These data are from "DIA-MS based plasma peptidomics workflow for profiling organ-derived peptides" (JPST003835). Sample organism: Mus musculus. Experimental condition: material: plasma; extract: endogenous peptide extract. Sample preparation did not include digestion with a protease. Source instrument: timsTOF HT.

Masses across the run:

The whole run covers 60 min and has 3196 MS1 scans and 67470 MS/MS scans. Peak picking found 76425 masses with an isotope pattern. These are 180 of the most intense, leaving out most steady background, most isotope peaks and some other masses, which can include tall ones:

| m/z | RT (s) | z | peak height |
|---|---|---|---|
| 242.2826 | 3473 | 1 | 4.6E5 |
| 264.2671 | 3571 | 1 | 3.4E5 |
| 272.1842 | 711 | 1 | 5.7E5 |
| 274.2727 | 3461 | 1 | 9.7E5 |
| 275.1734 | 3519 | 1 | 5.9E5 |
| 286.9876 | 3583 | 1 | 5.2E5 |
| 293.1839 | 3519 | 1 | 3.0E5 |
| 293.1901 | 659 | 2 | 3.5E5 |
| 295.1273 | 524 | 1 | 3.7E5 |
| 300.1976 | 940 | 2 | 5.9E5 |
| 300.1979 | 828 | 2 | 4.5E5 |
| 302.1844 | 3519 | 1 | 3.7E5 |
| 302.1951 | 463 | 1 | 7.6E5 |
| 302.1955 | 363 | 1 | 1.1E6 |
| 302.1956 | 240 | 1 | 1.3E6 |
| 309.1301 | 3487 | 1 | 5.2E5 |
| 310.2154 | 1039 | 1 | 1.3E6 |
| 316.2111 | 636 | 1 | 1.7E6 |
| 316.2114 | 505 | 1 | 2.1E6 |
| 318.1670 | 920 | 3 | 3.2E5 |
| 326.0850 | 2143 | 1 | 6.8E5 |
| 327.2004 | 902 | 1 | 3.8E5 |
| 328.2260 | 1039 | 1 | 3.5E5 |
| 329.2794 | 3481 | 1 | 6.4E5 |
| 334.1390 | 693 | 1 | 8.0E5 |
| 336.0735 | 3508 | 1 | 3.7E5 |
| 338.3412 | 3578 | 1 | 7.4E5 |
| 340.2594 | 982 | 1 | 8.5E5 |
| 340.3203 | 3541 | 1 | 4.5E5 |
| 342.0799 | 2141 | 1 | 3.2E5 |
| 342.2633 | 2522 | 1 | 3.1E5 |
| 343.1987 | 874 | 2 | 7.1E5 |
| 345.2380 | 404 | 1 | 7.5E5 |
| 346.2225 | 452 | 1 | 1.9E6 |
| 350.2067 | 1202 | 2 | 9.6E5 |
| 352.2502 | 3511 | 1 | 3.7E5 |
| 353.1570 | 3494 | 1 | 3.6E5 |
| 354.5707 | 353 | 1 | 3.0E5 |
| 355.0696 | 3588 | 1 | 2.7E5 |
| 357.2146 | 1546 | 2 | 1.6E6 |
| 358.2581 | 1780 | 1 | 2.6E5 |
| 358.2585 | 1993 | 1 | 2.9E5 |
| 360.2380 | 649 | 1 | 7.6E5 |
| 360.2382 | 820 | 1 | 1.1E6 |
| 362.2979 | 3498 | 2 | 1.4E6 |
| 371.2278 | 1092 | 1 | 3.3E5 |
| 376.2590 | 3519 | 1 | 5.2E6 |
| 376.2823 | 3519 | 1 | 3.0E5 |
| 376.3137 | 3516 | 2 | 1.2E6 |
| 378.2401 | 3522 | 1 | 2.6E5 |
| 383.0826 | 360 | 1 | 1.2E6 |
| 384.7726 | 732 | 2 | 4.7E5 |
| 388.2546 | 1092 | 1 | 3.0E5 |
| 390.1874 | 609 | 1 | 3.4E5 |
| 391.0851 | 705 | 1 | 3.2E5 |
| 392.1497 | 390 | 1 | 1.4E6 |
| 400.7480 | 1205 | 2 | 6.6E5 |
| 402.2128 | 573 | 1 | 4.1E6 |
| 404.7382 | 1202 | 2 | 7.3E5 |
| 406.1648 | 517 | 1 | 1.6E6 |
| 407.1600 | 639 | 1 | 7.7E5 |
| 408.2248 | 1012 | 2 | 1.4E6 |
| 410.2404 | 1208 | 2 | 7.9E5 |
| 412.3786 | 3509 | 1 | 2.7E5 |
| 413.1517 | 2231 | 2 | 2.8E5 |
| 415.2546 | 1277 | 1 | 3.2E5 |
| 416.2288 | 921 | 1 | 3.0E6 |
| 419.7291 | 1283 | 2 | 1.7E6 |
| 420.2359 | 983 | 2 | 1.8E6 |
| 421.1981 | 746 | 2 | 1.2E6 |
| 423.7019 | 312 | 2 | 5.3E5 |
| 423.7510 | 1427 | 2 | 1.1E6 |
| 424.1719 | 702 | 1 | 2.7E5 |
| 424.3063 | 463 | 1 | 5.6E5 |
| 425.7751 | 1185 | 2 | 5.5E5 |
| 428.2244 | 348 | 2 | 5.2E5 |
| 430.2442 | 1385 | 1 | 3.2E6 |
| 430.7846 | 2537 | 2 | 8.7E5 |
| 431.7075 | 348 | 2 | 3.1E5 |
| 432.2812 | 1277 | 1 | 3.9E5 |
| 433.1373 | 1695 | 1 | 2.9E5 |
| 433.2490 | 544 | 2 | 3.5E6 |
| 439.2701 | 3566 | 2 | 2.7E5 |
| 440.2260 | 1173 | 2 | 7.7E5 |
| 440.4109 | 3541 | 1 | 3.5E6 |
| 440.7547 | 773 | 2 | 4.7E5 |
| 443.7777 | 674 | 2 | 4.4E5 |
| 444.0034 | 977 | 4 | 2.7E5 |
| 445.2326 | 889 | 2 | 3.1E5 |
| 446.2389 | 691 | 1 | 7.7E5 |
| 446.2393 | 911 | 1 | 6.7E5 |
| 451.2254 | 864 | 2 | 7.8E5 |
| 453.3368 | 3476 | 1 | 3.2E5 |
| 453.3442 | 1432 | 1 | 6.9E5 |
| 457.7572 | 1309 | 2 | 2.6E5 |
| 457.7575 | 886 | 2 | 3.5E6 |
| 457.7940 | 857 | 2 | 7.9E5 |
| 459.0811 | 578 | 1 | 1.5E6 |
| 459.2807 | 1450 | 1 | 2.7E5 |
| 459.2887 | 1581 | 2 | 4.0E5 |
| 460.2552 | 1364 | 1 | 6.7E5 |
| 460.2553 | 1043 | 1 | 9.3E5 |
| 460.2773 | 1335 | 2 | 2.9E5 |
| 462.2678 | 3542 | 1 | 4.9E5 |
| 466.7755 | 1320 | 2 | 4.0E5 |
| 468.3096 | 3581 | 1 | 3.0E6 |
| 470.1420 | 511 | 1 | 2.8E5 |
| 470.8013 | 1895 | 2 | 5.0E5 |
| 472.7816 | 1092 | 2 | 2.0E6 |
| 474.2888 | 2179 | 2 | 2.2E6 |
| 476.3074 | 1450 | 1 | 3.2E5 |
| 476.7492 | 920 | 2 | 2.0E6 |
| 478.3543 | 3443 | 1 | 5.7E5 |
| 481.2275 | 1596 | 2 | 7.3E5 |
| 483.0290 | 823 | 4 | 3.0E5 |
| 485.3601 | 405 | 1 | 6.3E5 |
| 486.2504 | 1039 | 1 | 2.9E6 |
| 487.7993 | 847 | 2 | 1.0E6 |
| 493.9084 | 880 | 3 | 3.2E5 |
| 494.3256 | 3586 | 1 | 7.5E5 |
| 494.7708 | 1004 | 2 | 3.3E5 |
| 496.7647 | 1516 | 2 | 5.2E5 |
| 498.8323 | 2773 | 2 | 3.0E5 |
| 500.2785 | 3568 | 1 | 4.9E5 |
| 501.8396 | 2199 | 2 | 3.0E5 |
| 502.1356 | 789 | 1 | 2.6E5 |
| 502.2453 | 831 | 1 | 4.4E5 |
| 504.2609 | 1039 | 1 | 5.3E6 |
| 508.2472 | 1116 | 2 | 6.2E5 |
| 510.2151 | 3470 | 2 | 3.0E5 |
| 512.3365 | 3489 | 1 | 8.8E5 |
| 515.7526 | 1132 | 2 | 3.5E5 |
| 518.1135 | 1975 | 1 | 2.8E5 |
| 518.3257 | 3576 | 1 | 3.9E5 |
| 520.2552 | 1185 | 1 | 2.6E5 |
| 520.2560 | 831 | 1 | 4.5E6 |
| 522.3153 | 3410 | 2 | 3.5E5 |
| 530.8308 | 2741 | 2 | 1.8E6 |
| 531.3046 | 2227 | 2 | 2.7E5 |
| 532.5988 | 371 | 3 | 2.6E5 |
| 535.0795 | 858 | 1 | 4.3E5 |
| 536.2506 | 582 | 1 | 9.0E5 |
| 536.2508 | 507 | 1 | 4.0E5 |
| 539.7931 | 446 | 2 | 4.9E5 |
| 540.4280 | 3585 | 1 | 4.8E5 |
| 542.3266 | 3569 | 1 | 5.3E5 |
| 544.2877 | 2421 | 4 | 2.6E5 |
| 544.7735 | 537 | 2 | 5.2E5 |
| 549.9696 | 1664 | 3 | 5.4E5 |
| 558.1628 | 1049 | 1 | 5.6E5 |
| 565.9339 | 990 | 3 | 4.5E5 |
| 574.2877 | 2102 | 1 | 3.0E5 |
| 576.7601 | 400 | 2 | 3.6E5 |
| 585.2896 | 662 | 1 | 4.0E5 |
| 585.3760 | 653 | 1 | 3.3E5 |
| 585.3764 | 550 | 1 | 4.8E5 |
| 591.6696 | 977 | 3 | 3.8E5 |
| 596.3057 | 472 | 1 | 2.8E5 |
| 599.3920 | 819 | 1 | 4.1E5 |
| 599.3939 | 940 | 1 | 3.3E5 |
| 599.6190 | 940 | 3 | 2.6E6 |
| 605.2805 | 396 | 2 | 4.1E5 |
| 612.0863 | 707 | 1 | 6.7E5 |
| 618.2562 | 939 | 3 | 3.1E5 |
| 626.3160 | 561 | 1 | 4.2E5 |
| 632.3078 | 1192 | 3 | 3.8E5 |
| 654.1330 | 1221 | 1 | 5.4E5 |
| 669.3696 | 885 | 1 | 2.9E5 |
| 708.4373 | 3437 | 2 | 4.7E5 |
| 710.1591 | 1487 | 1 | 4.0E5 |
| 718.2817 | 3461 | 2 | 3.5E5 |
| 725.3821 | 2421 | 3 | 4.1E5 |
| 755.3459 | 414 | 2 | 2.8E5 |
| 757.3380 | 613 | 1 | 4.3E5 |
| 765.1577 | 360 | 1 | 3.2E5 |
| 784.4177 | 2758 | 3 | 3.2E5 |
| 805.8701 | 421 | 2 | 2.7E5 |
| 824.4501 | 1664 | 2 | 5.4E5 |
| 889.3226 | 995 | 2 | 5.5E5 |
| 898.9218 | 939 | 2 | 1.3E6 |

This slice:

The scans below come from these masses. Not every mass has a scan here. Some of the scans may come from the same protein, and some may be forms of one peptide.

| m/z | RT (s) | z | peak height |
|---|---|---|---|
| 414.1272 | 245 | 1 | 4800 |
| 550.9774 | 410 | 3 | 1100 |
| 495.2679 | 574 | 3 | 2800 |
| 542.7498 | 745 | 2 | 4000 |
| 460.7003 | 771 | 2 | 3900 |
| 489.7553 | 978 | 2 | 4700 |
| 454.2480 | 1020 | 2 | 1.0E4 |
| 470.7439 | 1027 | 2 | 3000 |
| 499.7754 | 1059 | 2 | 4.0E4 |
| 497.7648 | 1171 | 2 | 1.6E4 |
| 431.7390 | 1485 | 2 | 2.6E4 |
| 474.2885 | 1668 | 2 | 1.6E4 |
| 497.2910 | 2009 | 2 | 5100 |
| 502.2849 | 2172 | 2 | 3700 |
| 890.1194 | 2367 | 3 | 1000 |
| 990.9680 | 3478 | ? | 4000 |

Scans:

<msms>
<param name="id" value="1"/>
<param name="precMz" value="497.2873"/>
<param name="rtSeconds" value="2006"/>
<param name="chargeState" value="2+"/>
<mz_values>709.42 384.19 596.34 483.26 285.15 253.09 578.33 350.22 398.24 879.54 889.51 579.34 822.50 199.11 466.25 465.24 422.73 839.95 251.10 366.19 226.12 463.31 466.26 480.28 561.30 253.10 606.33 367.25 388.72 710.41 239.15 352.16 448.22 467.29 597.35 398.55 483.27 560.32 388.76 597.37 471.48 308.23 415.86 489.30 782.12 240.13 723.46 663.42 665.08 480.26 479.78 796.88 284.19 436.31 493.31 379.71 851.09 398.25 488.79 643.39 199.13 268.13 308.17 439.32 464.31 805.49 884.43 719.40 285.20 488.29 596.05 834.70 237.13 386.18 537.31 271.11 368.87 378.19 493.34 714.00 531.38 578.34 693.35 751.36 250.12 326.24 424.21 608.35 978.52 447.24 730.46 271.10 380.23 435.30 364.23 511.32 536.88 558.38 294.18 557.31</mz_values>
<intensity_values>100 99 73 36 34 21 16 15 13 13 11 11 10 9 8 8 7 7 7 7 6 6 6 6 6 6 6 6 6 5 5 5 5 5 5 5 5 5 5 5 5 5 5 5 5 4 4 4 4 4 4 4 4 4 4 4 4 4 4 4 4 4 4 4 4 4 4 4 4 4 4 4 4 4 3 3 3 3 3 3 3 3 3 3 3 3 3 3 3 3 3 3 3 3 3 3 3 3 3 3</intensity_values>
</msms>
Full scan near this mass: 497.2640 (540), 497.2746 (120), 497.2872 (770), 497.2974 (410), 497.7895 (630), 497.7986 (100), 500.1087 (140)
Annotated peaks: 384.19 (y3) | 483.26 (y4) | 596.34 (y5) | 709.42 (y6) | 822.50 (y7) | 879.54 (y8) | 285.15 (b3) | 398.24 (b4) | 511.32 (b5) | 465.24 (y4-H2O) | 578.33 (y5-H2O) | 268.13 (b3-NH3) | 380.23 (b4-H2O) | 493.31 (b5-H2O) | 422.73 (b8-H2O++) | 488.29 (precursor-H2O++) | 237.13 (int. VH) | 326.24 (int. ILV) | 350.22 (int. LVH) | 352.16 (int. VHD)
Putative peptide: NGIILVHDL [99%]

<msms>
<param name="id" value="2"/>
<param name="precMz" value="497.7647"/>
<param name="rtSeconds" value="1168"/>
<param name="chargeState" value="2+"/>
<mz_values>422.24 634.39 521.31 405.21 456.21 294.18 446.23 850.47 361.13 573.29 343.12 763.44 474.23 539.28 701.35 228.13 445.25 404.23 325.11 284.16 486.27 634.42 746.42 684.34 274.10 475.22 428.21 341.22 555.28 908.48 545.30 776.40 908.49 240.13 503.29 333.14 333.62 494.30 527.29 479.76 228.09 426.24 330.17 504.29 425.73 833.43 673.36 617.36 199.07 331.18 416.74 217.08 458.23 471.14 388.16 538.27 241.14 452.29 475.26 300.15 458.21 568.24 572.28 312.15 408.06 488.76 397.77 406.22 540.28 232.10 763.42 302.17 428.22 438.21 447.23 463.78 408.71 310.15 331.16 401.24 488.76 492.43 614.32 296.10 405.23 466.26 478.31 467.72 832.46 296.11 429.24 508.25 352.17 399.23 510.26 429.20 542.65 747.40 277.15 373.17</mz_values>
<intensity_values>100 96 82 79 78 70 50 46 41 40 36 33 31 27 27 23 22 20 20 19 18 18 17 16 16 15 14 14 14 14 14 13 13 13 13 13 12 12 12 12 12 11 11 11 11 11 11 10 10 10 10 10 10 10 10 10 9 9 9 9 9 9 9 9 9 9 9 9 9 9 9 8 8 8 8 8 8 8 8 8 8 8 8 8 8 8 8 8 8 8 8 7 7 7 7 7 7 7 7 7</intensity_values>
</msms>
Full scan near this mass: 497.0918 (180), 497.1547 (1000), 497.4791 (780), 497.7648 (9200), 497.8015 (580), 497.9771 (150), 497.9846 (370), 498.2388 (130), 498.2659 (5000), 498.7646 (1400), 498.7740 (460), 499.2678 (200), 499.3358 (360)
Annotated peaks: 294.18 (y2) | 422.24 (y3) | 521.31 (y4) | 634.39 (y5) | 763.44 (y6) | 850.47 (y7) | 425.73 (y7++) | 232.10 (b3) | 361.13 (b4) | 474.23 (b5) | 573.29 (b6) | 701.35 (b7) | 277.15 (y2-NH3) | 404.23 (y3-H2O) | 405.21 (y3-NH3) | 503.29 (y4-H2O) | 504.29 (y4-NH3) | 617.36 (y5-NH3) | 832.46 (y7-H2O) | 833.43 (y7-NH3) | 416.74 (y7-H2O++) | 445.25 (y8-H2O++) | 343.12 (b4-H2O) | 456.21 (b5-H2O) | 555.28 (b6-H2O) | 406.22 (b8-H2O++) | 333.14 (a4) | 488.76 (precursor-H2O++) | 228.13 (int. VQ) | 330.17 (int. SEL) | 341.22 (int. LVQ) | 429.24 (int. SELV)
Putative peptide: SGSELVQKF [99%]

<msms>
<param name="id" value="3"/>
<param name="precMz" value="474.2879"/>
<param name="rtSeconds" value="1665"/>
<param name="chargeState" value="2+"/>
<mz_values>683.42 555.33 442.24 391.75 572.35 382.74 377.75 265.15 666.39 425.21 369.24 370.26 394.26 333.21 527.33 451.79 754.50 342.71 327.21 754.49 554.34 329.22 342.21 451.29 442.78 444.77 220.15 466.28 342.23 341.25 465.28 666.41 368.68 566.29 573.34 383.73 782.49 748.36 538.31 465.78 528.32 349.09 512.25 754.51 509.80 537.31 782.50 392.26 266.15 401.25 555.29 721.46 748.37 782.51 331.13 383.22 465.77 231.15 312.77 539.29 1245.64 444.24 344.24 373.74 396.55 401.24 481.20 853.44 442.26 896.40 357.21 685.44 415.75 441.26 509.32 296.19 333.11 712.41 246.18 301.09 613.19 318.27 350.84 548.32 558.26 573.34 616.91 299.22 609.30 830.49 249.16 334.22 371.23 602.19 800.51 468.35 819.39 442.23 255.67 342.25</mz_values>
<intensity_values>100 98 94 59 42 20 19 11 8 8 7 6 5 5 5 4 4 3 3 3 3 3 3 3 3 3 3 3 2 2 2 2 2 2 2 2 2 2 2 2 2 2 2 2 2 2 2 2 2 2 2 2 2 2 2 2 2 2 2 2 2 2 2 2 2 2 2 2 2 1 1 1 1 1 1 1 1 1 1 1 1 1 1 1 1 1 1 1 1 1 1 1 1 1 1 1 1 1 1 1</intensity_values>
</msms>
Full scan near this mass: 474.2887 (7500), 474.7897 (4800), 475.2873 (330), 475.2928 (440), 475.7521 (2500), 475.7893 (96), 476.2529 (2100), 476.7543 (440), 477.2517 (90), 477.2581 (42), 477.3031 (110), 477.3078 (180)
Annotated peaks: 265.15 (y2) | 327.21 (b3) | 442.24 (b4) | 555.33 (b5) | 683.42 (b6) | 342.21 (b6++) | 782.49 (b7) | 391.75 (b7++) | 425.21 (b4-NH3) | 537.31 (b5-H2O) | 666.39 (b6-NH3) | 333.21 (b6-H2O++) | 382.74 (b7-H2O++) | 299.22 (a3) | 527.33 (a5) | 465.28 (precursor-H2O++) | 465.78 (precursor-NH3++) | 341.25 (int. IKV) | 357.21 (int. DIK)
Putative peptide: RGIDIKVF [95%]

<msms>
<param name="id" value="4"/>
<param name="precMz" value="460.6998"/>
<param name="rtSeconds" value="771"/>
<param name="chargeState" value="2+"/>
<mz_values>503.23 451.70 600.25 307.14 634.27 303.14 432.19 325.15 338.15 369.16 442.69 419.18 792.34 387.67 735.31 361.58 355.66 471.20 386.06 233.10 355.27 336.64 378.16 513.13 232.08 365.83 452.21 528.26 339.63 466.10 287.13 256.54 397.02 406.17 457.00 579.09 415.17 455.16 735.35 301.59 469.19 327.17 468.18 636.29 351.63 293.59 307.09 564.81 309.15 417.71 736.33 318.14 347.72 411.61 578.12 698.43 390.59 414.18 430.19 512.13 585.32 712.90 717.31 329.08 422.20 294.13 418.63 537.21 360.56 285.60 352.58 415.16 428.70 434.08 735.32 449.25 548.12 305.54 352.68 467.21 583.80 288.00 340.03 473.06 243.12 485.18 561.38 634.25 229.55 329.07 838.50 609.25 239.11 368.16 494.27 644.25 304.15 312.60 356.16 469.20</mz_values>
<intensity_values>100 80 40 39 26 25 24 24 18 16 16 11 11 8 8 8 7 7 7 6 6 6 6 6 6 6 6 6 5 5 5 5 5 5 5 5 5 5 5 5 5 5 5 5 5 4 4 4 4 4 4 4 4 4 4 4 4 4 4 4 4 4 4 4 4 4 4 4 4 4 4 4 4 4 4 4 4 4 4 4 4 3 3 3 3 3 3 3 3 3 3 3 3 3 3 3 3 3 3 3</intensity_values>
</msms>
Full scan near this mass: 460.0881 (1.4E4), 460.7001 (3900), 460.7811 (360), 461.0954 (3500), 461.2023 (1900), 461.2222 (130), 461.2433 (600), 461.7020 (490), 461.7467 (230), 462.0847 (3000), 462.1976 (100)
Annotated peaks: 303.14 (y2) | 432.19 (y3) | 503.23 (y4) | 634.27 (y5) | 735.31 (y6) | 368.16 (y6++) | 792.34 (y7) | 287.13 (b3) | 378.16 (b7++) | 414.18 (y3-H2O) | 243.12 (y4-H2O++) | 717.31 (y6-H2O) | 387.67 (y7-H2O++) | 471.20 (b5-H2O) | 600.25 (b6-H2O) | 369.16 (b7-H2O++) | 451.70 (precursor-H2O++) | 338.15 (int. AEH)
Putative peptide: QGTMAEHF [99%]

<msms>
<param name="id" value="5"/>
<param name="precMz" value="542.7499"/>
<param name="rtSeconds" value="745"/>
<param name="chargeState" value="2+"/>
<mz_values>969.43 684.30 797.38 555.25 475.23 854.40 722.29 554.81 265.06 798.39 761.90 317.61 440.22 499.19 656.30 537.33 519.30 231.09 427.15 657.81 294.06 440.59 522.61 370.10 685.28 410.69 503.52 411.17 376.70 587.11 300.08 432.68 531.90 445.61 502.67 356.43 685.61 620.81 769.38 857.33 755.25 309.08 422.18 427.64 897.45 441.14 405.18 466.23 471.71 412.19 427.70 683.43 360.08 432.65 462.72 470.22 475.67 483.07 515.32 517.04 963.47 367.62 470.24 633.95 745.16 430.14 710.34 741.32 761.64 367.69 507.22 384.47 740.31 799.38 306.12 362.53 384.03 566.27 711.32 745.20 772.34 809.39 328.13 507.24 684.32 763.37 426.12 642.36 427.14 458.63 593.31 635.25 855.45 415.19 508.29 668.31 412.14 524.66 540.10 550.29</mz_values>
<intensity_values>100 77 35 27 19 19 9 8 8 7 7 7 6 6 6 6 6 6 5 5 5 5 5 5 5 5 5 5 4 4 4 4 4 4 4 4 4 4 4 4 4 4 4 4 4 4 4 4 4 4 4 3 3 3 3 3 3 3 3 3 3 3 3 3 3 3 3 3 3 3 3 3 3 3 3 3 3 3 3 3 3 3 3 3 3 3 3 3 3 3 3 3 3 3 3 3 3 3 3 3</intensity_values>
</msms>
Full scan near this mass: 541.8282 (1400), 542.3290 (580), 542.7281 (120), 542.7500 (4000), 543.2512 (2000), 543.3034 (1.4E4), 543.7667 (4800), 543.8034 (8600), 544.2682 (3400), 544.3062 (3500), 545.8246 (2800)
Annotated peaks: 231.09 (y2) | 440.22 (b4) | 555.25 (b5) | 684.30 (b6) | 797.38 (b7) | 854.40 (b8) | 427.70 (b8++) | 969.43 (b9) | 656.30 (a6) | 769.38 (a7)
Putative peptide: RGPEDEIGDP [99%]

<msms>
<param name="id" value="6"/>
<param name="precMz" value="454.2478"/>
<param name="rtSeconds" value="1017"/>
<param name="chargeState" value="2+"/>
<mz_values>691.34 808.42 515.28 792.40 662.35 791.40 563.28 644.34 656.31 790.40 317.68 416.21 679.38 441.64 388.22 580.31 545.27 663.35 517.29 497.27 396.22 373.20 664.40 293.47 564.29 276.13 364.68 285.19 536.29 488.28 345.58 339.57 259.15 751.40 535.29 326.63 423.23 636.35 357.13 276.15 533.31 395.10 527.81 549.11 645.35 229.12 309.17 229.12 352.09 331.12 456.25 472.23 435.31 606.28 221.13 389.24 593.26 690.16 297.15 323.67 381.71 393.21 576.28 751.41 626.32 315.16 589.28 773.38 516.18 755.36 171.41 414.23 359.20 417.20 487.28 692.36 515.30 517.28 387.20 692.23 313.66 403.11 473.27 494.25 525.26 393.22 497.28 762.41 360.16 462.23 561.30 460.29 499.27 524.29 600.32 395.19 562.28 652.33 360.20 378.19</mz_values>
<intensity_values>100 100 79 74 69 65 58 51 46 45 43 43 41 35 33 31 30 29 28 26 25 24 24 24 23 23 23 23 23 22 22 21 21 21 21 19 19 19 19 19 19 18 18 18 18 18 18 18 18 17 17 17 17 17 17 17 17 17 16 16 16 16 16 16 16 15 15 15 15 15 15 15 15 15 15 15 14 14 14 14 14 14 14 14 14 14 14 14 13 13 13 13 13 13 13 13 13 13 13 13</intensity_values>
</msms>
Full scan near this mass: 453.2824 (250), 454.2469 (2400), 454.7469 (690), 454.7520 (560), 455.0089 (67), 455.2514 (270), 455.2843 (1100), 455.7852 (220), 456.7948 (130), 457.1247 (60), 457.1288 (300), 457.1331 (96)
Annotated peaks: 393.21 (y3) | 494.25 (y4) | 751.40 (y6) | 808.42 (y7) | 285.19 (b3) | 414.23 (b4) | 515.28 (b5) | 662.35 (b6) | 790.40 (b7) | 229.12 (y2-NH3) | 606.28 (y5-NH3) | 791.40 (y7-NH3) | 396.22 (b4-H2O) | 497.27 (b5-H2O) | 644.34 (b6-H2O) | 773.38 (b7-NH3) | 762.41 (a7) | 315.16 (int. GKE)
Putative peptide: VGKETFQV [99%]

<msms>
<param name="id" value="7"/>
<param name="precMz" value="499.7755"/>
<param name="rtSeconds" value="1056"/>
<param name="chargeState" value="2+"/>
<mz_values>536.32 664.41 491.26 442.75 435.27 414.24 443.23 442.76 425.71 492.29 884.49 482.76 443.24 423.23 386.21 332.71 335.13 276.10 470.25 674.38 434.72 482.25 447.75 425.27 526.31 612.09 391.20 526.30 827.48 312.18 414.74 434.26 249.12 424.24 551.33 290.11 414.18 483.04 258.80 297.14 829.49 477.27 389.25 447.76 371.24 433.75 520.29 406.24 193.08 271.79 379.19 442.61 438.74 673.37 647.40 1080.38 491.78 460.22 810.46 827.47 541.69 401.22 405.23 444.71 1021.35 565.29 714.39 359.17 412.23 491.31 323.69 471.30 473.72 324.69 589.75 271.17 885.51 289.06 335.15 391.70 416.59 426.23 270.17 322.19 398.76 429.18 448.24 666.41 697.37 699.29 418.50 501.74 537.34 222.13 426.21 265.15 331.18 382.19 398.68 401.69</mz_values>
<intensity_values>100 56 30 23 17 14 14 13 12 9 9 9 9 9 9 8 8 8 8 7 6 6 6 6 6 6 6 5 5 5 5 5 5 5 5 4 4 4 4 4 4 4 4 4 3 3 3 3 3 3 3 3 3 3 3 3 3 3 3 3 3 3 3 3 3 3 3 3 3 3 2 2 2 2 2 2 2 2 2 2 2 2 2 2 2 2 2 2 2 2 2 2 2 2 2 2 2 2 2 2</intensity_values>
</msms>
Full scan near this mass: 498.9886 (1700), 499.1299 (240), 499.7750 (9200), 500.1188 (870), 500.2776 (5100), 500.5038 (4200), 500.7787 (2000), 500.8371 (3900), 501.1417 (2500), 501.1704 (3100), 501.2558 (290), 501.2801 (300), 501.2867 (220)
Annotated peaks: 435.27 (y3) | 536.32 (y4) | 664.41 (y5) | 332.71 (y5++) | 827.48 (y6) | 414.24 (y6++) | 884.49 (y7) | 442.75 (y7++) | 335.13 (b3) | 271.17 (y2-NH3) | 810.46 (y6-NH3) | 405.23 (y6-H2O++) | 433.75 (y7-H2O++) | 425.71 (b7-NH3++) | 491.26 (precursor-NH3++) | 249.12 (int. TF)
Putative peptide: NGYKTFRL [99%]

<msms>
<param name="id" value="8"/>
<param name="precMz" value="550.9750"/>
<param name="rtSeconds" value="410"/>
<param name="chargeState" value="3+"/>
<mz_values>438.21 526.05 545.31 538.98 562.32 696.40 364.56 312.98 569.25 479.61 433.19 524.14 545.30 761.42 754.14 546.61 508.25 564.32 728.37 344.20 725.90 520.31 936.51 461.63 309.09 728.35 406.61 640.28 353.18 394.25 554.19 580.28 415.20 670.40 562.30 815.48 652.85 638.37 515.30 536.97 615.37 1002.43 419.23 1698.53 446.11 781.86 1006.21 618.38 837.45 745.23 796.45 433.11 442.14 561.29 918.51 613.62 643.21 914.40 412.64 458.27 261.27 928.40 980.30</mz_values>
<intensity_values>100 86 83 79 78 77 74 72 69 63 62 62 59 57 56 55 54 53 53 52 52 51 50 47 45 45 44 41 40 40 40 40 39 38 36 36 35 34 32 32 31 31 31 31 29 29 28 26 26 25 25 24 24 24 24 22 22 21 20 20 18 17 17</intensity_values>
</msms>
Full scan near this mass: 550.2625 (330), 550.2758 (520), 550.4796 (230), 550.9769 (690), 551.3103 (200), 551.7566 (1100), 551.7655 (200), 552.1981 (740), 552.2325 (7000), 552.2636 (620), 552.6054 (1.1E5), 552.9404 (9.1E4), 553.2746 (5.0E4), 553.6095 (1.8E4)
Annotated peaks: -
Putative peptide: none found

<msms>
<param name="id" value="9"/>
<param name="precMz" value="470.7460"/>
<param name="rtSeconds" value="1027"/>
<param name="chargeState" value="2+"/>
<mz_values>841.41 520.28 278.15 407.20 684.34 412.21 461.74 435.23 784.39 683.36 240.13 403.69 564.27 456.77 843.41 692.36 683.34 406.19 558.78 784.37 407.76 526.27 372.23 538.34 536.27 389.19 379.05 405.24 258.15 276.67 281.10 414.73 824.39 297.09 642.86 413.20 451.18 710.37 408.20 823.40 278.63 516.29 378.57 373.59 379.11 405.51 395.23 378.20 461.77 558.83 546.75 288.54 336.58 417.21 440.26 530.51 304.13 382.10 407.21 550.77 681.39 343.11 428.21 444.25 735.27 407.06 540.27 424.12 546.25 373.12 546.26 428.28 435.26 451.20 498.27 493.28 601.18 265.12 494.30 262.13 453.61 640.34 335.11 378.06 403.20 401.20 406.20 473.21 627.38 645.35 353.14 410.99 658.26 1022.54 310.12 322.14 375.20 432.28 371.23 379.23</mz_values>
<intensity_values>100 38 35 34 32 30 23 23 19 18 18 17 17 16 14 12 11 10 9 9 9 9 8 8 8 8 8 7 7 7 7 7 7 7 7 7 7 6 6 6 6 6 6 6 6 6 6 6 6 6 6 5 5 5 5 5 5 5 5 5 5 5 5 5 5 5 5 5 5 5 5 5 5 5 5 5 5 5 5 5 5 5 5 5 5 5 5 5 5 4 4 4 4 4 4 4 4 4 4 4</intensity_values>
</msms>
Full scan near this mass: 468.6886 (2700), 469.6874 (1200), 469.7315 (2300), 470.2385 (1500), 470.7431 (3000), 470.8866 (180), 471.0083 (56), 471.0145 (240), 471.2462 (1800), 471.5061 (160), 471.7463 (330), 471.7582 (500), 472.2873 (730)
Annotated peaks: 278.15 (y2) | 407.20 (y3) | 520.28 (y4) | 683.34 (y5) | 784.39 (y6) | 841.41 (y7) | 258.15 (b3) | 389.19 (y3-H2O) | 823.40 (y7-H2O) | 824.39 (y7-NH3) | 412.21 (y7-H2O++) | 240.13 (b3-H2O) | 403.20 (b4-H2O) | 516.29 (b5-H2O) | 461.74 (precursor-H2O++) | 371.23 (int. IEK) | 378.20 (int. TYI) | 406.20 (int. YIE) | 435.23 (int. GTYI)
Putative peptide: VGTYIEKM [99%]

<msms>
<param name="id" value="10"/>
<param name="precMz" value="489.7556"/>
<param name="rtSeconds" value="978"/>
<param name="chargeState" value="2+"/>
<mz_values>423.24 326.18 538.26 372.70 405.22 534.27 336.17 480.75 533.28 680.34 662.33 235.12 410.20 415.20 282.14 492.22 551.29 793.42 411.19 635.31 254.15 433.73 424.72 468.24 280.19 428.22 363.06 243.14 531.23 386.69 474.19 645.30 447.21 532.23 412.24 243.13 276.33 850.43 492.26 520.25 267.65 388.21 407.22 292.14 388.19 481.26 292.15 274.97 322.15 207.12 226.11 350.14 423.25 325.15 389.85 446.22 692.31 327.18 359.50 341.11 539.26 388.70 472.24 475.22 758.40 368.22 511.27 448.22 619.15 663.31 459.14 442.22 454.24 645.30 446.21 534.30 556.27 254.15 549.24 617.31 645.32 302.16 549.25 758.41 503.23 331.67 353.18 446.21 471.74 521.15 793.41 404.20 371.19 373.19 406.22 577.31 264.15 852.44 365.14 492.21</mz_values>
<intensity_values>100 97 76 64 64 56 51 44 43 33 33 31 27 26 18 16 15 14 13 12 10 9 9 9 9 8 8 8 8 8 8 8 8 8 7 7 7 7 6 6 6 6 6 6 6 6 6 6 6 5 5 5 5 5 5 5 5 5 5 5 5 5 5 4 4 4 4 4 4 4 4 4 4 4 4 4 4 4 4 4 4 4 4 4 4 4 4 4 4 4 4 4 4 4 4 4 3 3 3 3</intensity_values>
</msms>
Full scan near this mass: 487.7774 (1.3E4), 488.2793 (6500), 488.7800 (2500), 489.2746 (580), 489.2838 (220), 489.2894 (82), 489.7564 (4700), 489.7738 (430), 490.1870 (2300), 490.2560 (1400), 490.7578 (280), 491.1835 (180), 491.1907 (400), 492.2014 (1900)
Annotated peaks: 326.18 (y3) | 423.24 (y4) | 551.29 (y5) | 680.34 (y6) | 793.42 (y7) | 850.43 (y8) | 428.22 (b4) | 556.27 (b5) | 405.22 (y4-H2O) | 534.27 (y5-NH3) | 662.33 (y6-H2O) | 663.31 (y6-NH3) | 331.67 (y6-H2O++) | 388.21 (y7-H2O++) | 388.70 (y7-NH3++) | 282.14 (b3-NH3) | 410.20 (b4-H2O) | 411.19 (b4-NH3) | 538.26 (b5-H2O) | 539.26 (b5-NH3) | 635.31 (b6-H2O) | 386.69 (b7-H2O++) | 415.20 (b8-H2O++) | 480.75 (precursor-H2O++) | 207.12 (int. PH-CO) | 235.12 (int. PH) | 292.14 (int. PHG) | 353.18 (int. LEQ-H2O) | 371.19 (int. LEQ) | 492.22 (int. EQPH)
Putative peptide: QGLEQPHGL [99%]

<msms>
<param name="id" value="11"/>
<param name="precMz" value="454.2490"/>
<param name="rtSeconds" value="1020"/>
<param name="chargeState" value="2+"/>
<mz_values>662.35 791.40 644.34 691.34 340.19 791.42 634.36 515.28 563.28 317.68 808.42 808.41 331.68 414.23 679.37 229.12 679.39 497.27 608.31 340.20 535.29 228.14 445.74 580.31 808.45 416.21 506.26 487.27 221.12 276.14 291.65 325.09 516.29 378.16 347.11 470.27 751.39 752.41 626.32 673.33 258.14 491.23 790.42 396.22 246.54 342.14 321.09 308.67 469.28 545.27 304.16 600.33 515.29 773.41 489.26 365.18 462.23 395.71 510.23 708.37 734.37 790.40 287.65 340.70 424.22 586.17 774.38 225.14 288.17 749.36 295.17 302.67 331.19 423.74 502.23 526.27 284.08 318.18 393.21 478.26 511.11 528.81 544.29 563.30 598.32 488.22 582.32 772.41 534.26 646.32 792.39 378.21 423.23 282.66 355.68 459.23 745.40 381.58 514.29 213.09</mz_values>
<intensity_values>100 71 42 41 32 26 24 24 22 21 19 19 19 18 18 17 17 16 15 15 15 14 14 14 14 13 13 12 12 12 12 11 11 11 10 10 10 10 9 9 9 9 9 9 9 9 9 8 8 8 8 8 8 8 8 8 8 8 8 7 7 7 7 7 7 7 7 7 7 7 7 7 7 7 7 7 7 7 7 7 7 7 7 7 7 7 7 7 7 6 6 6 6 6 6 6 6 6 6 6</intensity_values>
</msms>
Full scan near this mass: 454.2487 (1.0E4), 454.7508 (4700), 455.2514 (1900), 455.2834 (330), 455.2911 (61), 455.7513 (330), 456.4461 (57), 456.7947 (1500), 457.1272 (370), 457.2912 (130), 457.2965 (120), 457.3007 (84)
The same precursor as scan 6 and at about the same time. Recurring here: scan 6's b4, b5, b6, b7, y3, y6 and y7.
Annotated peaks: 393.21 (y3) | 751.39 (y6) | 808.42 (y7) | 414.23 (b4) | 515.28 (b5) | 258.14 (b5++) | 662.35 (b6) | 331.68 (b6++) | 790.40 (b7) | 395.71 (b7++) | 228.14 (y2-H2O) | 229.12 (y2-NH3) | 734.37 (y6-NH3) | 791.40 (y7-NH3) | 396.22 (b4-H2O) | 497.27 (b5-H2O) | 644.34 (b6-H2O) | 772.41 (b7-H2O) | 634.36 (a6) | 445.74 (precursor-NH3++) | 416.21 (int. GKET) | 506.26 (int. KETF)
Putative peptide: VGKETFQV [99%]

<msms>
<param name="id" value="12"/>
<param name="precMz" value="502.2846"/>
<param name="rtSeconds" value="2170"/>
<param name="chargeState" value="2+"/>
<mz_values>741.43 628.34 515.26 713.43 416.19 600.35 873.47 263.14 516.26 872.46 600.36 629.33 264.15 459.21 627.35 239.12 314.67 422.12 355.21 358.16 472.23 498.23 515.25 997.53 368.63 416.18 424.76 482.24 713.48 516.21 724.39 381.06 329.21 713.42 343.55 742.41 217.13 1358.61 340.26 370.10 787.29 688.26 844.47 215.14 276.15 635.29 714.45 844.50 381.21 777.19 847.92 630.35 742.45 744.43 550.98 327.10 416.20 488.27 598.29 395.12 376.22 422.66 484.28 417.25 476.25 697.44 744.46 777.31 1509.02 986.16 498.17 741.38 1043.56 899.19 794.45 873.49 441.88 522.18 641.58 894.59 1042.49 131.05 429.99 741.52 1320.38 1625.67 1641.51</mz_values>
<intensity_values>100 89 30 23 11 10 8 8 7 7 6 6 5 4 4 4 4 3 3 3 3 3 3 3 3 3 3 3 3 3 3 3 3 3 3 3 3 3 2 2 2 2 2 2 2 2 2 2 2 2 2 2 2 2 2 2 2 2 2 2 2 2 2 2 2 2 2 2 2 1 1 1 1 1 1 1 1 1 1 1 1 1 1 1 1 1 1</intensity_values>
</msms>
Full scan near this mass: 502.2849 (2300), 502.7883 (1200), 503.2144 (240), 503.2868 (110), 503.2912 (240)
Annotated peaks: 263.14 (y2) | 376.22 (y3) | 416.19 (b4) | 515.26 (b5) | 628.34 (b6) | 314.67 (b6++) | 741.43 (b7) | 872.46 (b8) | 498.23 (b5-NH3) | 724.39 (b7-NH3) | 600.35 (a6) | 713.43 (a7) | 844.47 (a8)
Putative peptide: RGSDVIIML [98%]

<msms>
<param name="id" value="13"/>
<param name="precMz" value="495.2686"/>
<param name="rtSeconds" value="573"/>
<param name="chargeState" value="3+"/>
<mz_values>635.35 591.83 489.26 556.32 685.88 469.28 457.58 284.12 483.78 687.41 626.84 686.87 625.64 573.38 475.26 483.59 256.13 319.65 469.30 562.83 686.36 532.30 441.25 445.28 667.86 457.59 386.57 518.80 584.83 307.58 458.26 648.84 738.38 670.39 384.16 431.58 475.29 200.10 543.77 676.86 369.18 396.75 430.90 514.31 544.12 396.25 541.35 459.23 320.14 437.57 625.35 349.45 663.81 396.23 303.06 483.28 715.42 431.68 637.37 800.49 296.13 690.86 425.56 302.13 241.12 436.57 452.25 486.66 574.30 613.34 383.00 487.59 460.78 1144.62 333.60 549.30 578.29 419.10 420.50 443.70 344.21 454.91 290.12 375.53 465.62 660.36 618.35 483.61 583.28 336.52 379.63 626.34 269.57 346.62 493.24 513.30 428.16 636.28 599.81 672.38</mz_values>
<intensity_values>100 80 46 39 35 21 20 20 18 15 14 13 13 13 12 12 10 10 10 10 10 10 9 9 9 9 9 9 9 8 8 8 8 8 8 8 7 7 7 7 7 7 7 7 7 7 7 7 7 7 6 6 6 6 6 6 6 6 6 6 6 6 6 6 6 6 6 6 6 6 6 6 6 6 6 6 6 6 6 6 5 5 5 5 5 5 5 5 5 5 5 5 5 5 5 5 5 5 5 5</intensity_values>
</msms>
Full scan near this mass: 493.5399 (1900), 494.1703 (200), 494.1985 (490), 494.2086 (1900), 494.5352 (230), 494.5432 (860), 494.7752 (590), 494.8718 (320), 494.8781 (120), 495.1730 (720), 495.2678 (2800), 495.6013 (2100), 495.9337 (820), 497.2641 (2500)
Annotated peaks: 445.28 (y4) | 573.38 (y5) | 687.41 (y6) | 344.21 (y6++) | 800.49 (y7) | 469.28 (y8++) | 556.32 (y10++) | 591.83 (y11++) | 635.35 (y12++) | 685.88 (y13++) | 457.59 (y13+++) | 302.13 (b3) | 670.39 (y6-NH3) | 626.34 (y12-H2O++) | 626.84 (y12-NH3++) | 676.86 (y13-H2O++) | 284.12 (b3-H2O) | 660.36 (b13-H2O++) | 489.26 (precursor-H2O+++)
Putative peptide: (ac)-ATSASSHLNKGIKQ [99%]

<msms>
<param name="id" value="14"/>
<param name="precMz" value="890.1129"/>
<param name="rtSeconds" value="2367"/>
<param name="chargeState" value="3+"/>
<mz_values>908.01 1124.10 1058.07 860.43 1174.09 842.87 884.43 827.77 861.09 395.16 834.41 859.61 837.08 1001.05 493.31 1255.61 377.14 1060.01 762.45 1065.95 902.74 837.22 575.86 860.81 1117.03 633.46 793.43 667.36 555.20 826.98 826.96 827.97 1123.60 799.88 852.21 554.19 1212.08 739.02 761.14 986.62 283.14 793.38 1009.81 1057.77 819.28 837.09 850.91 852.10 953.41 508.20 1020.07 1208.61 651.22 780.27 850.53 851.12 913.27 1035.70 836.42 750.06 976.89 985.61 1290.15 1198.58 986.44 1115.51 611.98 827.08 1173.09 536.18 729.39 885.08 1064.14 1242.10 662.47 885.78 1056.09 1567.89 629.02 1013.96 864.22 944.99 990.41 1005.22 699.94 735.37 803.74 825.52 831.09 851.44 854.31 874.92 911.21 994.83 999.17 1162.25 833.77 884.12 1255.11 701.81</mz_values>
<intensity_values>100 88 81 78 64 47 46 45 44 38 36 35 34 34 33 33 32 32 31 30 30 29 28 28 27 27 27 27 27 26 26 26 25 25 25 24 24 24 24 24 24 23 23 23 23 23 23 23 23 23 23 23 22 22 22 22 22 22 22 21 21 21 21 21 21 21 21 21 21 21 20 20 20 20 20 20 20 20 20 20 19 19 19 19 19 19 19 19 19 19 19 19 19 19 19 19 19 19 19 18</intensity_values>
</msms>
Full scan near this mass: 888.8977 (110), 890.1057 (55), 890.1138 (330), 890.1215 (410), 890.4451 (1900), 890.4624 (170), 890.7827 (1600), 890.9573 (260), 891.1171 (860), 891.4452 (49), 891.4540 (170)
Annotated peaks: 985.61 (y9) | 493.31 (y9++) | 762.45 (y14++) | 908.01 (y16++) | 1001.05 (y17++) | 1058.07 (y18++) | 1123.60 (y19++) | 554.19 (b5) | 854.31 (b7) | 1060.01 (b18++) | 1173.09 (b20++) | 1290.15 (b22++) | 536.18 (b5-H2O) | 651.22 (b6-NH3) | 884.12 (precursor-H2O+++) | 884.43 (precursor-NH3+++) | 986.62 (y9 isotope)
Putative peptide: GDSYMNWYQQKPGQPPKLLIYAA [90%]

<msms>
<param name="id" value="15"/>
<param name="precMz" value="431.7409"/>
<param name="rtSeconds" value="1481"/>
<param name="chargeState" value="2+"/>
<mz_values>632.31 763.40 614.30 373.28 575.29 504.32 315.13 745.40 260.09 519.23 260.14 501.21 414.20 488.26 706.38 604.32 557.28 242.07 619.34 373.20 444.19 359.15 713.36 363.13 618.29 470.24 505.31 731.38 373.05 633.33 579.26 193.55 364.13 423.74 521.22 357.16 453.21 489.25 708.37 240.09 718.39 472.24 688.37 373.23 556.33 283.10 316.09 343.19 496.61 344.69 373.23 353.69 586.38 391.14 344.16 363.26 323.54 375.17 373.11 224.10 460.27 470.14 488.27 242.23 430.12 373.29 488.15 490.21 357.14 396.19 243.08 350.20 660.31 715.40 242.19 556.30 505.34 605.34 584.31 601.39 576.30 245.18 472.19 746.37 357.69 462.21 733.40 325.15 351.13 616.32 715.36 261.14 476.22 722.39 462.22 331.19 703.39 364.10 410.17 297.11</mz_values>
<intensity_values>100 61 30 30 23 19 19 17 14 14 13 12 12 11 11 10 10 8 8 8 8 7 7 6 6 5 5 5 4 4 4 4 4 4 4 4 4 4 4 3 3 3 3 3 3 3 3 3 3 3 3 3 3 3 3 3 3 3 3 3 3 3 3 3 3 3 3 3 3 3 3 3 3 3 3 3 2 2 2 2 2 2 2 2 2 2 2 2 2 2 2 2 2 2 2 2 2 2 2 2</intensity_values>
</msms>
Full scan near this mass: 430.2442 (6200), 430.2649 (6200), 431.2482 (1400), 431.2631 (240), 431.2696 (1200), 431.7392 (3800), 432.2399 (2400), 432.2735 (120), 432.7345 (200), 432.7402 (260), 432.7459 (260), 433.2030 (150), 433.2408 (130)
Annotated peaks: 245.18 (y2) | 373.28 (y3) | 504.32 (y4) | 619.34 (y5) | 706.38 (y6) | 353.69 (y6++) | 763.40 (y7) | 359.15 (b4) | 618.29 (b6) | 731.38 (b7) | 688.37 (y6-H2O) | 344.69 (y6-H2O++) | 745.40 (y7-H2O) | 746.37 (y7-NH3) | 373.20 (y7-H2O++) | 472.19 (b5-H2O) | 713.36 (b7-H2O) | 260.09 (int. GSD) | 373.23 (int. MKL) | 375.17 (int. DMK)
Putative peptide: VGSDMKLL [99%]

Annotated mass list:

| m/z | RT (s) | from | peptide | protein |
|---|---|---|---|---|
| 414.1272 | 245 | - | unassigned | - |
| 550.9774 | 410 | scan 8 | unassigned | - |
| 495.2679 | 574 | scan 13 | (ac)-ATSASSHLNKGIKQ | Glul |
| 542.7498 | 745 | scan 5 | RGPEDEIGDP | Lrp1 |
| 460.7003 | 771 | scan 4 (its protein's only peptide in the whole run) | QGTMAEHF | Rprd2 (rests on one peptide) |
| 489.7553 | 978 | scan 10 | QGLEQPHGL | Lrp1 |
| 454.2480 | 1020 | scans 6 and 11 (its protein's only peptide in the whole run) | VGKETFQV | Ipp (rests on one peptide) |
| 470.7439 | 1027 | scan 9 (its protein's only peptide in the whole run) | VGTYIEKM | Ndufs1 (rests on one peptide) |
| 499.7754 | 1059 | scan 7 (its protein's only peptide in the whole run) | NGYKTFRL | Atoh8 (rests on one peptide) |
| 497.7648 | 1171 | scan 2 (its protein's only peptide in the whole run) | SGSELVQKF | Psmc5 (rests on one peptide) |
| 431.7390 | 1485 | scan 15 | VGSDMKLL | Lrp1 |
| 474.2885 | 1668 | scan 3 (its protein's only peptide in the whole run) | RGIDIKVF | Itprid2 (rests on one peptide) |
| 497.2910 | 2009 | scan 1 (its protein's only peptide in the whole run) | NGIILVHDL | Rabl3 (rests on one peptide) |
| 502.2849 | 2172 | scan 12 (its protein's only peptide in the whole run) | RGSDVIIML | Rab6a (or a close relative) (rests on one peptide) |
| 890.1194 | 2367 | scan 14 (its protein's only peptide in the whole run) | GDSYMNWYQQKPGQPPKLLIYAA | Ig kappa chain V-III region PC 7043 (P01665) (rests on one peptide) |
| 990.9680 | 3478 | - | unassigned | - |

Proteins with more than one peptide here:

- Scans 5, 10 and 15: 3 peptides of Prolow-density lipoprotein receptor-related protein 1 (Lrp1, Q91ZX7). These scans cover residues 1700-1708, 2450-2457 and 4534-4543 of its 4545 residues.